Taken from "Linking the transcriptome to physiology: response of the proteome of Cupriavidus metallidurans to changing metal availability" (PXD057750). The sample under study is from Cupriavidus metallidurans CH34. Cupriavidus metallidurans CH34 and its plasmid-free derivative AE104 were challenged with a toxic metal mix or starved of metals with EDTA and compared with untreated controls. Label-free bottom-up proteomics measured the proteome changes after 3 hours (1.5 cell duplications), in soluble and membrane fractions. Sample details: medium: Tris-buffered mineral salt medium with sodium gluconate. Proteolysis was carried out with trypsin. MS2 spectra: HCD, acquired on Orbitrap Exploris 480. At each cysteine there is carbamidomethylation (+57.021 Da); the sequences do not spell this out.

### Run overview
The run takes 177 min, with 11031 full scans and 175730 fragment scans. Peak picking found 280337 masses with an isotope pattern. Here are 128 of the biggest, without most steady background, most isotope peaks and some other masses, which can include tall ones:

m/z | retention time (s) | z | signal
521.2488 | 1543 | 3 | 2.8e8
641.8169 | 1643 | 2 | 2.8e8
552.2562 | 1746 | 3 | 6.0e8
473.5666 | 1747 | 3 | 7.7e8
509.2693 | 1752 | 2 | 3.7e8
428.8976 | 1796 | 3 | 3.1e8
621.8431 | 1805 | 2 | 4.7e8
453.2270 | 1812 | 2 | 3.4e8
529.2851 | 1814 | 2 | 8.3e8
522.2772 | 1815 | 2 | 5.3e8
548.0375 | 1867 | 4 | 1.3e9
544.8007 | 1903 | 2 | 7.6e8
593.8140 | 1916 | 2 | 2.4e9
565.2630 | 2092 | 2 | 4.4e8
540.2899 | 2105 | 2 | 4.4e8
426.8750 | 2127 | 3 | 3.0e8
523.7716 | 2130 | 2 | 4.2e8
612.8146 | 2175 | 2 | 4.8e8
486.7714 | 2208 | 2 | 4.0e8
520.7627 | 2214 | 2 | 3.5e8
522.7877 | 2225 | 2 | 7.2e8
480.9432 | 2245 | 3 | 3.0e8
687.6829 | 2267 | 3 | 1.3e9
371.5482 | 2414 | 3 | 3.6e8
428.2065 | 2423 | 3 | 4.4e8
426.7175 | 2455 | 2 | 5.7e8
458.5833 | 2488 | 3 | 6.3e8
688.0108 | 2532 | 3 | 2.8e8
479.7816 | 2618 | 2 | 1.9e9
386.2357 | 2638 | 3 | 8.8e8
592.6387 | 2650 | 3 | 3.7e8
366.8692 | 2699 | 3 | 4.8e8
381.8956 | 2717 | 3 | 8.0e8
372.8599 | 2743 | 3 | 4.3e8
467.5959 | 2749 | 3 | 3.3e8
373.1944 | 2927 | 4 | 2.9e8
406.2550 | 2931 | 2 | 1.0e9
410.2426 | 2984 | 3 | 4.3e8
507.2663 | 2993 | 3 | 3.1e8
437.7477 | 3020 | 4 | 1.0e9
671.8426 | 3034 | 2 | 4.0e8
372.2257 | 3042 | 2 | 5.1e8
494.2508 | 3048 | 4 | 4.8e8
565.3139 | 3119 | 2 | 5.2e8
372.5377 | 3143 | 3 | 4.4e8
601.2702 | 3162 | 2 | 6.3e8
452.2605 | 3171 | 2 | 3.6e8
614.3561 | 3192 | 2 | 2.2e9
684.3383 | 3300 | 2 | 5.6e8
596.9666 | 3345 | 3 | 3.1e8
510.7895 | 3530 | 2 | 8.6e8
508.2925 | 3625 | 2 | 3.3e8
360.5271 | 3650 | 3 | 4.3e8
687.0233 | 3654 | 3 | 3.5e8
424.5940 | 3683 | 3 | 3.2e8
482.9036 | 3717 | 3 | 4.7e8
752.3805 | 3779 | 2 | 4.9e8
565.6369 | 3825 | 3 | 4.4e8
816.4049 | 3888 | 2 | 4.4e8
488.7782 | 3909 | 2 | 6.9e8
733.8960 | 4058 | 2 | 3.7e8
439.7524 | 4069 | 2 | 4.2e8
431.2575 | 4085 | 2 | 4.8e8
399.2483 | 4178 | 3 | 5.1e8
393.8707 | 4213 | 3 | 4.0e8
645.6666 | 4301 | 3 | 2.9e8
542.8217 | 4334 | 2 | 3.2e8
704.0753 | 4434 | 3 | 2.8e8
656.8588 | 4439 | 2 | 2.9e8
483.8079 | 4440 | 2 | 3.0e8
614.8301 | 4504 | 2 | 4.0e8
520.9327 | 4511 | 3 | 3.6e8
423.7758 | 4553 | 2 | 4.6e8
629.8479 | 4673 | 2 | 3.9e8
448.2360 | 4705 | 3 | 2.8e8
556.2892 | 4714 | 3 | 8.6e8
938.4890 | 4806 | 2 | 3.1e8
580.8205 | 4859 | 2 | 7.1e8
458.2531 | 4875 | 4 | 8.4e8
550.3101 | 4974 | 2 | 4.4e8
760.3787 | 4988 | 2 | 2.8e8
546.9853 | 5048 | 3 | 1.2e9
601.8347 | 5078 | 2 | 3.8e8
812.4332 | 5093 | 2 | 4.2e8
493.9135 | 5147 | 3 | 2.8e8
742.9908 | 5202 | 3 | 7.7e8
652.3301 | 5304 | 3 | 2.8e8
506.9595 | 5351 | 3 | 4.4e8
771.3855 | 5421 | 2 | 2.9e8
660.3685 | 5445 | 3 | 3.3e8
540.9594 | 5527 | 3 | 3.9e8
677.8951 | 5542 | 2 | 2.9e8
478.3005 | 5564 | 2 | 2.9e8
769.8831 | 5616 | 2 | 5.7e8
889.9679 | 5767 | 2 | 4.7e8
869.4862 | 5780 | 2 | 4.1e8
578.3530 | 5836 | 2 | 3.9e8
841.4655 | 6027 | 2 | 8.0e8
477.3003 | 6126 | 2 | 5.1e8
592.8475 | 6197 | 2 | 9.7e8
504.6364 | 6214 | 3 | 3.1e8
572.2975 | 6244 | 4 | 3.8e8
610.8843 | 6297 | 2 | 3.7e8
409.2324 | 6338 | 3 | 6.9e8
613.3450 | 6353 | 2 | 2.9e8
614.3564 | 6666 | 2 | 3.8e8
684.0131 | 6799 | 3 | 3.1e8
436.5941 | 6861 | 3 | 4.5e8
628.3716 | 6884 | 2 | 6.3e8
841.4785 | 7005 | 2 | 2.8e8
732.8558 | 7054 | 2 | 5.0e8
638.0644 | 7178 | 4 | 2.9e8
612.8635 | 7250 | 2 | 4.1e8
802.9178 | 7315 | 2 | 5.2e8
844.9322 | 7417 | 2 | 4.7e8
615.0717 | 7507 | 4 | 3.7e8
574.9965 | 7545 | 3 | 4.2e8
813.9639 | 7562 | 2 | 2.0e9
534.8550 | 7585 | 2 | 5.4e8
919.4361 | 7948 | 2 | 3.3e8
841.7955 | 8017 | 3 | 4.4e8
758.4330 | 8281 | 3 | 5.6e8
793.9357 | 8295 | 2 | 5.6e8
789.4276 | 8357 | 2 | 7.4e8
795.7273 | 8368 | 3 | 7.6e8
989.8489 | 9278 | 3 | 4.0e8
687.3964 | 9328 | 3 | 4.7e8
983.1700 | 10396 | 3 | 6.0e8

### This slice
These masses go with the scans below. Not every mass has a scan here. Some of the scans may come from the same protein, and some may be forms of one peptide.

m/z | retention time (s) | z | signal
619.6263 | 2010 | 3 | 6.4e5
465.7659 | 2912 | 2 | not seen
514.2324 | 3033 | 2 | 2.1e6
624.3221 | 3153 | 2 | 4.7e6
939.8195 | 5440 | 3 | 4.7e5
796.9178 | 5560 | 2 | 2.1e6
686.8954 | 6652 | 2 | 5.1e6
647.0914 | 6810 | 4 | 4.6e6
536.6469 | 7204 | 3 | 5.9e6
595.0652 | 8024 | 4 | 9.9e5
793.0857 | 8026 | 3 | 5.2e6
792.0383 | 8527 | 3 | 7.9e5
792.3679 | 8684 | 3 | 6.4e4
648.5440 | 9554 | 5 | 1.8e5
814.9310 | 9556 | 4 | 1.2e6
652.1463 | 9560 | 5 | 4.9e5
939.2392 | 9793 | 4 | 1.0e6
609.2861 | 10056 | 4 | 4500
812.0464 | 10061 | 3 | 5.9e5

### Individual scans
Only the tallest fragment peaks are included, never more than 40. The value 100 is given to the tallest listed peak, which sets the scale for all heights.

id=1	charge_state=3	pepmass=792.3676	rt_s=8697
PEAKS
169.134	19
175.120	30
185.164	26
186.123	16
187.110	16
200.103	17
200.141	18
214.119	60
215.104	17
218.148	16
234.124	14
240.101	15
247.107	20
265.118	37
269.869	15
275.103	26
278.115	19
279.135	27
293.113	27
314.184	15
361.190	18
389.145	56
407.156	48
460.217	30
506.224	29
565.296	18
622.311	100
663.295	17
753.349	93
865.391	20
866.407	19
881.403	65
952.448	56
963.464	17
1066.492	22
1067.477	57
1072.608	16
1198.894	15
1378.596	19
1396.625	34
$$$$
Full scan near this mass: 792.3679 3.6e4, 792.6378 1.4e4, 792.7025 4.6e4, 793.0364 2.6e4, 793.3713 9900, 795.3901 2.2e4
Leading candidate: EYNVVNFLGGNTN[+0.9840]AQMGGWFR
Estimated confidence: 60%
Competing matches: EYNVVNFLGGN[+0.9840]TNAQMGGWFR 30%
From: TRAP-type mannitol/chloroaromatic compound transport system, periplasmic component (Rmet_3543, Q1LHG1)
Peak identities (best match): y5 = 622.311, y6 = 753.349, y7 = 881.403, int(NV) = 214.119, y9 = 1067.477, y8 = 952.448, b3-H2O = 389.145, b3 = 407.156, a2 = 265.118, y13 = 1396.625, y1 = 175.120, b4 = 506.224, b2 = 293.113, b2-H2O = 275.103, int(YN) = 278.115, b7 = 866.407, y13-H2O = 1378.596, y4 = 565.296, int(VNF) = 361.190, int(AQ) = 200.103, int(NV-CO) = 186.123

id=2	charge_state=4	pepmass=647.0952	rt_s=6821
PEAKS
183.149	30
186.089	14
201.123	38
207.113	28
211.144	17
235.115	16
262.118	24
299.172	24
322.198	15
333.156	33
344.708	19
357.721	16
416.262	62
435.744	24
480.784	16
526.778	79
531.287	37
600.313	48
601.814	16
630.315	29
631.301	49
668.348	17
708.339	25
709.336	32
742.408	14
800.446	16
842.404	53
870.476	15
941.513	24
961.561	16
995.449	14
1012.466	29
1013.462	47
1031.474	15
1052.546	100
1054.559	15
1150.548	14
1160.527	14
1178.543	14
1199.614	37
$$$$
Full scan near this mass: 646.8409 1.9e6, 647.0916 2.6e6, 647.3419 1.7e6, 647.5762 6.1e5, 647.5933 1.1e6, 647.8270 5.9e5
Leading candidate: RKSEGLQAAFNAIFPISSHN[+0.9840]GLAR
Estimated confidence: 90%
From: DNA-directed RNA polymerase subunit beta (rpoB, Q1LI20)
Peak identities: y10 = 1052.546, y10²⁺ = 526.778, y4 = 416.262, y8 = 842.404, y11²⁺ = 600.313, int(IS) = 201.123, y5 = 531.287, y11 = 1199.614, int(AFN) = 333.156, int(PI-CO) = 183.149, int(FN) = 262.118, b9 = 941.513, int(GLQ) = 299.172, b8²⁺ = 435.744, y6 = 668.348, int(PI) = 211.144, b11²⁺ = 601.814, b8 = 870.476, int(NA) = 186.089

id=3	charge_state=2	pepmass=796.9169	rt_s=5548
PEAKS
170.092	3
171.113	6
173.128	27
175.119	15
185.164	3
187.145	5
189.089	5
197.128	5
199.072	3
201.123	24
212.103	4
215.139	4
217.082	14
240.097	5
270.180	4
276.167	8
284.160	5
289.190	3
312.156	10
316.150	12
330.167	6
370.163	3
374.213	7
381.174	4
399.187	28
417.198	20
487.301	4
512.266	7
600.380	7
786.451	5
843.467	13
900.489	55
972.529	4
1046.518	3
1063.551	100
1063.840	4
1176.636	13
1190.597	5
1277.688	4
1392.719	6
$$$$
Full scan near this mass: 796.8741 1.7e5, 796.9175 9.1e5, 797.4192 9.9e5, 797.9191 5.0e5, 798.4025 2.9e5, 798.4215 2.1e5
Leading candidate: SLDTIYGGGELLAQR
Estimated confidence: 99%
From: TRAP-type mannitol/chloroaromatic compound transport system, periplasmic component (Rmet_3543, Q1LHG1)
Peak identities: y10 = 1063.551, y9 = 900.489, b4-H2O = 399.187, a2 = 173.128, b2 = 201.123, b4 = 417.198, y1 = 175.119, int(DT) = 217.082, y8 = 843.467, y11 = 1176.636, b3 = 316.150, int(LDT-H2O) = 312.156, y5 = 600.380, b5-H2O = 512.266, y3 = 374.213, int(LDT) = 330.167, y13 = 1392.719, int(TI-CO) = 187.145, int(TI-H2O) = 197.128, int(DT-CO) = 189.089, y7 = 786.451, y12 = 1277.688, int(TI) = 215.139, y4 = 487.301, int(DT-H2O) = 199.072, y10-NH3 = 1046.518

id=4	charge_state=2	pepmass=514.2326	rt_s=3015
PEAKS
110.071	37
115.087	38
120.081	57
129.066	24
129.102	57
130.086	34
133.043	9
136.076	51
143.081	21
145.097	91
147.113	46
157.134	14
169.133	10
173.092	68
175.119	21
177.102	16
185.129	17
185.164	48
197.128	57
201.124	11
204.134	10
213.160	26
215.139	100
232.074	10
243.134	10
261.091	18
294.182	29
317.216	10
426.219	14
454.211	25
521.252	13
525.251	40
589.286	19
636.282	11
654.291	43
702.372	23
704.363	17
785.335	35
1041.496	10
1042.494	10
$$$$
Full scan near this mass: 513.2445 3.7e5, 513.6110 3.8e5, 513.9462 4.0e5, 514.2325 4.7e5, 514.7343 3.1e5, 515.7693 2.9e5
Leading candidate: EIMEACFK
Estimated confidence: 99%
From: TRAP-type mannitol/chloroaromatic compound transport system, periplasmic component (Rmet_3543, Q1LHG1)
Peak identities: a2 = 215.139, y1-H2O = 129.102, Imm-F = 120.081, y1 = 147.113, y5 = 654.291, y4 = 525.251, y6 = 785.335, y1-NH3 = 130.086, y2 = 294.182, y3 = 454.211, y5-H2O = 636.282, b2 = 243.134, Imm-C(cam) = 133.043

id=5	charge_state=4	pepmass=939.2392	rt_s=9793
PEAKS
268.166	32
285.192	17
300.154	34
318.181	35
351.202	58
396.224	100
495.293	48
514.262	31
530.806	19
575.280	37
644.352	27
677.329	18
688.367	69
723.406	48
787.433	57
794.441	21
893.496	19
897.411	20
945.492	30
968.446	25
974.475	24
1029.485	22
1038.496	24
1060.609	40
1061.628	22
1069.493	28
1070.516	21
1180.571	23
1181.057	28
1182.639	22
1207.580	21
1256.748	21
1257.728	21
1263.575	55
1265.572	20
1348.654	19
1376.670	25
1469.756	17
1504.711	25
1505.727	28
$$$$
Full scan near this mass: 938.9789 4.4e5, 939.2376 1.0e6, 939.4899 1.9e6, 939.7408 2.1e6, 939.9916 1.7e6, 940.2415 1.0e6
Leading candidate: VFAAGEIVPGLQVLDAVQNQTVQIGHTAGYYYFGK
Estimated confidence: 90%
From: TRAP-type mannitol/chloroaromatic compound transport system, periplasmic component (Rmet_3543, Q1LHG1)
Peak identities: int(PGLQ) = 396.224, b7 = 688.367, y3 = 351.202, b8 = 787.433, y11 = 1263.575, int(PGLQV) = 495.293, b6 = 575.280, b3 = 318.181, int(GEI) = 300.154, int(PGL) = 268.166, y4 = 514.262, y13 iso1 = 1505.727, y9 = 1069.493, y12 = 1376.670, y8 = 968.446, y13 = 1504.711, y21²⁺ = 1180.571, y18-NH3²⁺ = 1029.485, b12 = 1182.639, y7 = 897.411, y5 = 677.329

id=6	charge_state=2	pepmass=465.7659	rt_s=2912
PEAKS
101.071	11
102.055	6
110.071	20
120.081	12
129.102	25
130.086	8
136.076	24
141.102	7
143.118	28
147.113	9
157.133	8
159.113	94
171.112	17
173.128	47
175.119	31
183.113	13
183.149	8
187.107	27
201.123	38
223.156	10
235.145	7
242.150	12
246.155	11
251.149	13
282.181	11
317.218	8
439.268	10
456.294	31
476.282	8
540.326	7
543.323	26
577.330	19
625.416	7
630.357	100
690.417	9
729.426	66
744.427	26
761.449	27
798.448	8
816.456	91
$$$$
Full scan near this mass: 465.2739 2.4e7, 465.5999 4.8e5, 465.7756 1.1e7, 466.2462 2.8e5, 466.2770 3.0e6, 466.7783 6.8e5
Leading candidate: SVADLQGLK
Estimated confidence: 90%
From: TRAP-type mannitol/chloroaromatic compound transport system, periplasmic component (Rmet_3543, Q1LHG1)
Peak identities: a2 = 159.113, b2 = 187.107, y7 = 744.427, y1-H2O = 129.102, Imm-Q = 101.071, y1 = 147.113, y1-NH3 = 130.086, y3 = 317.218
Looks chimeric with: ISVSSPIAR, 2+, precursor 465.27. Ions: y1 = 175.119, b2 = 201.123, y2 = 246.155, y4 = 456.294, y5 = 543.323, y6 = 630.357, y7 = 729.426, y8 = 816.456

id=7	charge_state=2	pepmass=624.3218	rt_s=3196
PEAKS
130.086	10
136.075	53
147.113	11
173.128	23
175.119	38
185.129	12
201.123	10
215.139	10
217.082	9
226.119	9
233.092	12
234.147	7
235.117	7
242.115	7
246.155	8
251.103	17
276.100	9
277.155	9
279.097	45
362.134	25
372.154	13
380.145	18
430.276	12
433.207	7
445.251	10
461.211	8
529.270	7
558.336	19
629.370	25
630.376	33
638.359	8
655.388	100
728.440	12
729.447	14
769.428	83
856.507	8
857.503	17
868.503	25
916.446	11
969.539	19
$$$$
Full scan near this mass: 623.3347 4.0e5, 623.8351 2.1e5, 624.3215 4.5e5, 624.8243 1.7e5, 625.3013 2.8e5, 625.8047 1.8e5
Leading candidate: YDTVNPQALAR
Estimated confidence: 99%
From: TRAP-type mannitol/chloroaromatic compound transport system, periplasmic component (Rmet_3543, Q1LHG1)
Peak identities: y6 = 655.388, y7 = 769.428, Imm-Y = 136.075, b2 = 279.097, y1 = 175.119, y8 = 868.503, b3-H2O = 362.134, int(TV-CO) = 173.128, y9 = 969.539, y5 = 558.336, b3 = 380.145, a2 = 251.103, y4 = 430.276, int(AL) = 185.129, int(TV) = 201.123, int(PQ) = 226.119, int(DT) = 217.082, y6-NH3 = 638.359, y2 = 246.155

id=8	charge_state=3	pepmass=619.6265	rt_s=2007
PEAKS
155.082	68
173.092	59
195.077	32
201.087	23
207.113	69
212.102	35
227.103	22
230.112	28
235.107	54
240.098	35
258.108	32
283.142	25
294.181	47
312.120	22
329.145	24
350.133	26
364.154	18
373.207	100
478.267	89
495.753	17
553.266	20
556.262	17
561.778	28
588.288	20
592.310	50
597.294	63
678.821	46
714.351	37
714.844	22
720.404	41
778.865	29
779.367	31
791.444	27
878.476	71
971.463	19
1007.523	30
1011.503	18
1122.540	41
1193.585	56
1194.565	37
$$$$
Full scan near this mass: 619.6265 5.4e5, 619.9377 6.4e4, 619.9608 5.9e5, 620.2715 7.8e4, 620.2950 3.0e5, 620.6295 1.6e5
Leading candidate: ATQEAYADESAKNPSFK
Estimated confidence: 99%
From: TRAP-type mannitol/chloroaromatic compound transport system, periplasmic component (Rmet_3543, Q1LHG1)
Peak identities: y4 = 478.267, y8 = 878.476, int(AY-CO) = 207.113, b2-H2O = 155.082, y11²⁺ = 597.294, b2 = 173.092, y11 = 1193.585, int(AY) = 235.107, y5 = 592.310, y2 = 294.181, y12²⁺ = 678.821, y6 = 720.404, y10 = 1122.540, y13²⁺ = 714.351, int(NP) = 212.102, int(QE-H2O) = 240.098, int(QE) = 258.108, y14²⁺ iso1 = 779.367, y9 = 1007.523, y14²⁺ = 778.865, int(TQ) = 230.112, y10²⁺ = 561.778, y7 = 791.444, int(YAD) = 350.133, b3-H2O = 283.142, int(QEA) = 329.145, int(EA) = 201.087, y11-H2O²⁺ = 588.288, y10-NH3²⁺ = 553.266, y9-NH3²⁺ = 495.753

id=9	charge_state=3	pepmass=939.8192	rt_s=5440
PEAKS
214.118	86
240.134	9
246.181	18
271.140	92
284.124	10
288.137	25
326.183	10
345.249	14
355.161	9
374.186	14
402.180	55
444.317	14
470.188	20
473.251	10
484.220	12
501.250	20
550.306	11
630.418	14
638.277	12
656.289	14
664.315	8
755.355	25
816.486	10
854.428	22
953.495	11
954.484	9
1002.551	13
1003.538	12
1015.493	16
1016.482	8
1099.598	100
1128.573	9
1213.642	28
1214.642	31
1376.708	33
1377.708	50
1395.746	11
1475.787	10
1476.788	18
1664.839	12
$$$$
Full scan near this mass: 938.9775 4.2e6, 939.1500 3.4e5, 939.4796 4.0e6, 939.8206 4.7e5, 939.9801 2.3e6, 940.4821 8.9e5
Leading candidate: EEKPAAPAASASAPAAPAVIGSNPAVEWR picked at isotope +2
Estimated confidence: 55%
From: TRAP-type mannitol/chloroaromatic compound transport system, periplasmic component (Rmet_3543, Q1LHG1), if the peptide is right
Peak identities: y13-H2O = 1377.708, y7-NH3 = 854.428, y9 = 1015.493, y13 = 1395.746, y10 = 1128.573

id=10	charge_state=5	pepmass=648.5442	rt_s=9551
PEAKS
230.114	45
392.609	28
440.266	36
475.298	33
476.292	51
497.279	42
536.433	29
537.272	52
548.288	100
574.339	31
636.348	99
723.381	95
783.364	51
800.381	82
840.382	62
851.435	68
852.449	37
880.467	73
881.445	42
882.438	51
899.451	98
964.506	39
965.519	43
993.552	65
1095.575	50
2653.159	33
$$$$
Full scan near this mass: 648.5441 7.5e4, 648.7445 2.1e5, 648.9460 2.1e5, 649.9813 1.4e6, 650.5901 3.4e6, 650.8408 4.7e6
Leading candidate: ATVHQVPFLLATQIESYTQFLQAET[-18.0106]PPAR
Estimated confidence: 30%
Competing matches: ATVHQVPFLLATQIESYTQFLQAE[-18.0106]TPPAR 10%
From: DNA-directed RNA polymerase subunit beta (rpoB, Q1LI20), if the peptide is right
Peak identities (best match): b6 = 636.348, y7 = 723.381, b8 = 880.467, y8 = 851.435, b9 = 993.552, b5 = 537.272, b9²⁺ = 497.279, y9 = 964.506, y4 = 440.266

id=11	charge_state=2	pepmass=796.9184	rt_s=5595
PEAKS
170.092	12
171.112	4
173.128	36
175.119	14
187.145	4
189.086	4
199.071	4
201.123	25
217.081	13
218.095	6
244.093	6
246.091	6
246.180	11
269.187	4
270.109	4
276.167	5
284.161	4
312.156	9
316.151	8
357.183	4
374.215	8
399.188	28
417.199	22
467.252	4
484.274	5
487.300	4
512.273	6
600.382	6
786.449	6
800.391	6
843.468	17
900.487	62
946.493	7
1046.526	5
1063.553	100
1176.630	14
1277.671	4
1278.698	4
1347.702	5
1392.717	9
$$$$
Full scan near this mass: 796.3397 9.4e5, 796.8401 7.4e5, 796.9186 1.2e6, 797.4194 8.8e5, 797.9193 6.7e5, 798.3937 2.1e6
The same precursor as scan 3. The peaks in common include that scan's y5, y7, y8, y9, y10, y11, y12 and y13.
Leading candidate: SLDTIYGGGELLAQR
Estimated confidence: 99%
From: TRAP-type mannitol/chloroaromatic compound transport system, periplasmic component (Rmet_3543, Q1LHG1)
Peak identities: y10 = 1063.553, y9 = 900.487, a2 = 173.128, b4-H2O = 399.188, b2 = 201.123, b4 = 417.199, y8 = 843.468, y11 = 1176.630, y1 = 175.119, int(DT) = 217.081, y13 = 1392.717, y3 = 374.215, b3 = 316.151, b5-H2O = 512.273, y7 = 786.449, y5 = 600.382, int(GGE) = 244.093, y10-NH3 = 1046.526, int(DT-CO) = 189.086, y12 = 1277.671, int(DT-H2O) = 199.071, y3-NH3 = 357.183, y4 = 487.300

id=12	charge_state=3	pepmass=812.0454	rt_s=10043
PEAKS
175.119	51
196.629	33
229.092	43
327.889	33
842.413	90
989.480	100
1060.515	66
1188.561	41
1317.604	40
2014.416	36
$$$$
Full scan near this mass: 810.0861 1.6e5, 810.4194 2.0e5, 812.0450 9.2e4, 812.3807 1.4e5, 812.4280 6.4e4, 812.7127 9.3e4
Leading candidate: NNEAAWFNVAEQAFSQFSFAR
Estimated confidence: 90%
From: TRAP-type mannitol/chloroaromatic compound transport system, periplasmic component (Rmet_3543, Q1LHG1)
Peak identities: y8 = 989.480, y7 = 842.413, y9 = 1060.515, y1 = 175.119, b2 = 229.092, y10 = 1188.561, y11 = 1317.604

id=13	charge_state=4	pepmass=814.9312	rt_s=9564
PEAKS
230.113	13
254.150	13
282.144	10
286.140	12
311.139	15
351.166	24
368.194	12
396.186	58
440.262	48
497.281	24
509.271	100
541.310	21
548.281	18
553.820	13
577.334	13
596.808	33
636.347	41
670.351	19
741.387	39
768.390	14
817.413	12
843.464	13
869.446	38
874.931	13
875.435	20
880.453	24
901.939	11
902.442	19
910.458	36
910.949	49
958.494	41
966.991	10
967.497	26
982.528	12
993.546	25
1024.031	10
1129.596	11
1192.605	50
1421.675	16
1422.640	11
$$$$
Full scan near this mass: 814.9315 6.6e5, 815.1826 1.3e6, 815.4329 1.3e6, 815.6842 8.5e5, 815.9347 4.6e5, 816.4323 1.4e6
Leading candidate: ATVHQVPFLLATQIESYTQFLQAETPPAR
Estimated confidence: 90%
From: DNA-directed RNA polymerase subunit beta (rpoB, Q1LI20)
Peak identities: y4 = 440.262, b6 = 636.347, y7 = 741.387, y8 = 869.446, b9 = 993.546, b8 = 880.453, b9²⁺ = 497.281, y5 = 541.310, y6 = 670.351, b3-H2O = 254.150, b10²⁺ = 553.820, y9 = 982.528, y10 = 1129.596

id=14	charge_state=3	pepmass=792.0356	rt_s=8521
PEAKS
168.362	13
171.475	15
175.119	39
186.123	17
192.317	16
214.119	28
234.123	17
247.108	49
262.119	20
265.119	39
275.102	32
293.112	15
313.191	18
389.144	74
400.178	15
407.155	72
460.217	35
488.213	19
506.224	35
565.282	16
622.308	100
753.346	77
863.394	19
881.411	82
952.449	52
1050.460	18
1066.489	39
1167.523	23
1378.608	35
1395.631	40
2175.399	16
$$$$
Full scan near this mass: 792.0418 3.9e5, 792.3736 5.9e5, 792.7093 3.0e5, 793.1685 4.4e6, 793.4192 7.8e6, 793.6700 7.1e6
Leading candidate: EYNVVNFLGGNTNAQMGGWFR
Estimated confidence: 99%
From: TRAP-type mannitol/chloroaromatic compound transport system, periplasmic component (Rmet_3543, Q1LHG1)
Peak identities: y5 = 622.308, y7 = 881.411, y6 = 753.346, b3-H2O = 389.144, b3 = 407.155, y8 = 952.449, y13 = 1395.631, y9 = 1066.489, a2 = 265.119, y1 = 175.119, y13-NH3 = 1378.608, b4 = 506.224, b2-H2O = 275.102, int(NV) = 214.119, y10 = 1167.523, int(NF) = 262.119, b4-H2O = 488.213, int(NF-CO) = 234.123, int(NV-CO) = 186.123, y4 = 565.282, b2 = 293.112

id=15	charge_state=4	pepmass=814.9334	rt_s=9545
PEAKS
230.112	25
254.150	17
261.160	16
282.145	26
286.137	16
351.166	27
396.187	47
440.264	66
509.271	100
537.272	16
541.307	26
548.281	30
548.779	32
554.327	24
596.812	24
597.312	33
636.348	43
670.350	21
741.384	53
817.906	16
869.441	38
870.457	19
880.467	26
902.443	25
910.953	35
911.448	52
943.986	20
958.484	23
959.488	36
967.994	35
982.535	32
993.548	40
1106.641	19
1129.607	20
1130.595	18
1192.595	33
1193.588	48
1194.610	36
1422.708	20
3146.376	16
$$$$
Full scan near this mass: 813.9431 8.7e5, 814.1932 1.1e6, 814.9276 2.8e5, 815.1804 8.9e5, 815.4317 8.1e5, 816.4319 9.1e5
Same precursor as scan 13 and at about the same time. The peaks in common include that scan's b9, y4, y5, y6, y7, y8, y9 and y10.
Leading candidate: ATVHQVPFLLATQIESYTQFLQAETPPAR
Estimated confidence: 90%
From: DNA-directed RNA polymerase subunit beta (rpoB, Q1LI20)
Peak identities: y4 = 440.264, y7 = 741.384, b6 = 636.348, b9 = 993.548, y8 = 869.441, b21²⁺ = 1194.610, y9 = 982.535, y5 = 541.307, b8 = 880.467, y6 = 670.350, y10 = 1129.607, b10 = 1106.641, b3-H2O = 254.150, b5 = 537.272

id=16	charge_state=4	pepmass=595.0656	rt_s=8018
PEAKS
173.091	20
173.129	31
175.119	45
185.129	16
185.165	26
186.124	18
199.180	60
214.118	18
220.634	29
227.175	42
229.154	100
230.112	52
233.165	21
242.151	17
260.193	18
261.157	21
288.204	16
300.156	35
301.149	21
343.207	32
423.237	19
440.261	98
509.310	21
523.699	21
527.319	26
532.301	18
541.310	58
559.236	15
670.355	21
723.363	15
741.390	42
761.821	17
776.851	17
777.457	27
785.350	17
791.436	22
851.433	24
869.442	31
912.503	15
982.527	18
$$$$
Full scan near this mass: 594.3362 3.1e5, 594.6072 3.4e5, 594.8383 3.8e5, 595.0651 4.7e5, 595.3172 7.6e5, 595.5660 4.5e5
Compared with scan 13, this peptide measures about 879.46 Da lighter. Recurring here: that scan's y4, y5, y6, y7, y8 and y9.
Leading candidate: LLATQIESYTQFLQAETPPAR
Estimated confidence: 99%
From: DNA-directed RNA polymerase subunit beta (rpoB, Q1LI20)
Peak identities: y4 = 440.261, a2 = 199.180, y5 = 541.310, int(TQ) = 230.112, y1 = 175.119, b2 = 227.175, y7 = 741.390, y3 = 343.207, y8 = 869.442, y4²⁺ = 220.634, b5 = 527.319, y8-H2O = 851.433, y6 = 670.355, int(ATQ) = 301.149, b5-H2O = 509.310, int(AT) = 173.091, y4-NH3 = 423.237, y9 = 982.527, int(QI) = 242.151, int(LA) = 185.129

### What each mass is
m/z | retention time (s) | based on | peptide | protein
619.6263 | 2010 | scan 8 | ATQEAYADESAKNPSFK | TRAP-type mannitol/chloroaromatic compound transport system, periplasmic component (Q1LHG1)
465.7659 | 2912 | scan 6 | SVADLQGLK | TRAP-type mannitol/chloroaromatic compound transport system, periplasmic component (Q1LHG1)
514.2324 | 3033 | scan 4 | EIMEACFK | TRAP-type mannitol/chloroaromatic compound transport system, periplasmic component (Q1LHG1)
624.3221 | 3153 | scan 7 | YDTVNPQALAR | TRAP-type mannitol/chloroaromatic compound transport system, periplasmic component (Q1LHG1)
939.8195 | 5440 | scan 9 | EEKPAAPAASASAPAAPAVIGSNPAVEWR picked at isotope +2 (uncertain) | TRAP-type mannitol/chloroaromatic compound transport system, periplasmic component (Q1LHG1), if the peptide is right
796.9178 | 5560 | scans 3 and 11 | SLDTIYGGGELLAQR | TRAP-type mannitol/chloroaromatic compound transport system, periplasmic component (Q1LHG1)
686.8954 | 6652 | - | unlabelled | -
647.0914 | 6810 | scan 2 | RKSEGLQAAFNAIFPISSHN[+0.9840]GLAR | rpoB
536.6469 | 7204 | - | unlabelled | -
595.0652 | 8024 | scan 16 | LLATQIESYTQFLQAETPPAR | rpoB
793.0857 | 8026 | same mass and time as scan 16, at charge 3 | LLATQIESYTQFLQAETPPAR | rpoB
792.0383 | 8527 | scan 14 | EYNVVNFLGGNTNAQMGGWFR | TRAP-type mannitol/chloroaromatic compound transport system, periplasmic component (Q1LHG1)
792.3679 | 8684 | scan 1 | EYNVVNFLGGNTN[+0.9840]AQMGGWFR (uncertain) | TRAP-type mannitol/chloroaromatic compound transport system, periplasmic component (Q1LHG1)
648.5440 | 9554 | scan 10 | ATVHQVPFLLATQIESYTQFLQAET[-18.0106]PPAR (only a guess) | rpoB, if the peptide is right
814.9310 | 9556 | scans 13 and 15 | ATVHQVPFLLATQIESYTQFLQAETPPAR | rpoB
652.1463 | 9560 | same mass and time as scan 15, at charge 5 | ATVHQVPFLLATQIESYTQFLQAETPPAR | rpoB
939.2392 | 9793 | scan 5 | VFAAGEIVPGLQVLDAVQNQTVQIGHTAGYYYFGK | TRAP-type mannitol/chloroaromatic compound transport system, periplasmic component (Q1LHG1)
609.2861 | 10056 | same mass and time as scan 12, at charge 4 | NNEAAWFNVAEQAFSQFSFAR | TRAP-type mannitol/chloroaromatic compound transport system, periplasmic component (Q1LHG1)
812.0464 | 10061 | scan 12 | NNEAAWFNVAEQAFSQFSFAR | TRAP-type mannitol/chloroaromatic compound transport system, periplasmic component (Q1LHG1)

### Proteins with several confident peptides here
- Scans 1, 3, 4, 5, 6, 7, 8, 11, 12 and 14: 8 peptides of TRAP-type mannitol/chloroaromatic compound transport system, periplasmic component (Rmet_3543, Q1LHG1). These scans cover residues 61-75, 88-122, 160-180, 185-193, 298-308, 322-346 and 357-377 of its 379 residues. Scan 9 may belong here too.
- Scans 2, 13, 15 and 16: 3 peptides of DNA-directed RNA polymerase subunit beta (rpoB, Q1LI20). These scans cover residues 19-71 of its 1368 residues. Scan 10 may belong here too.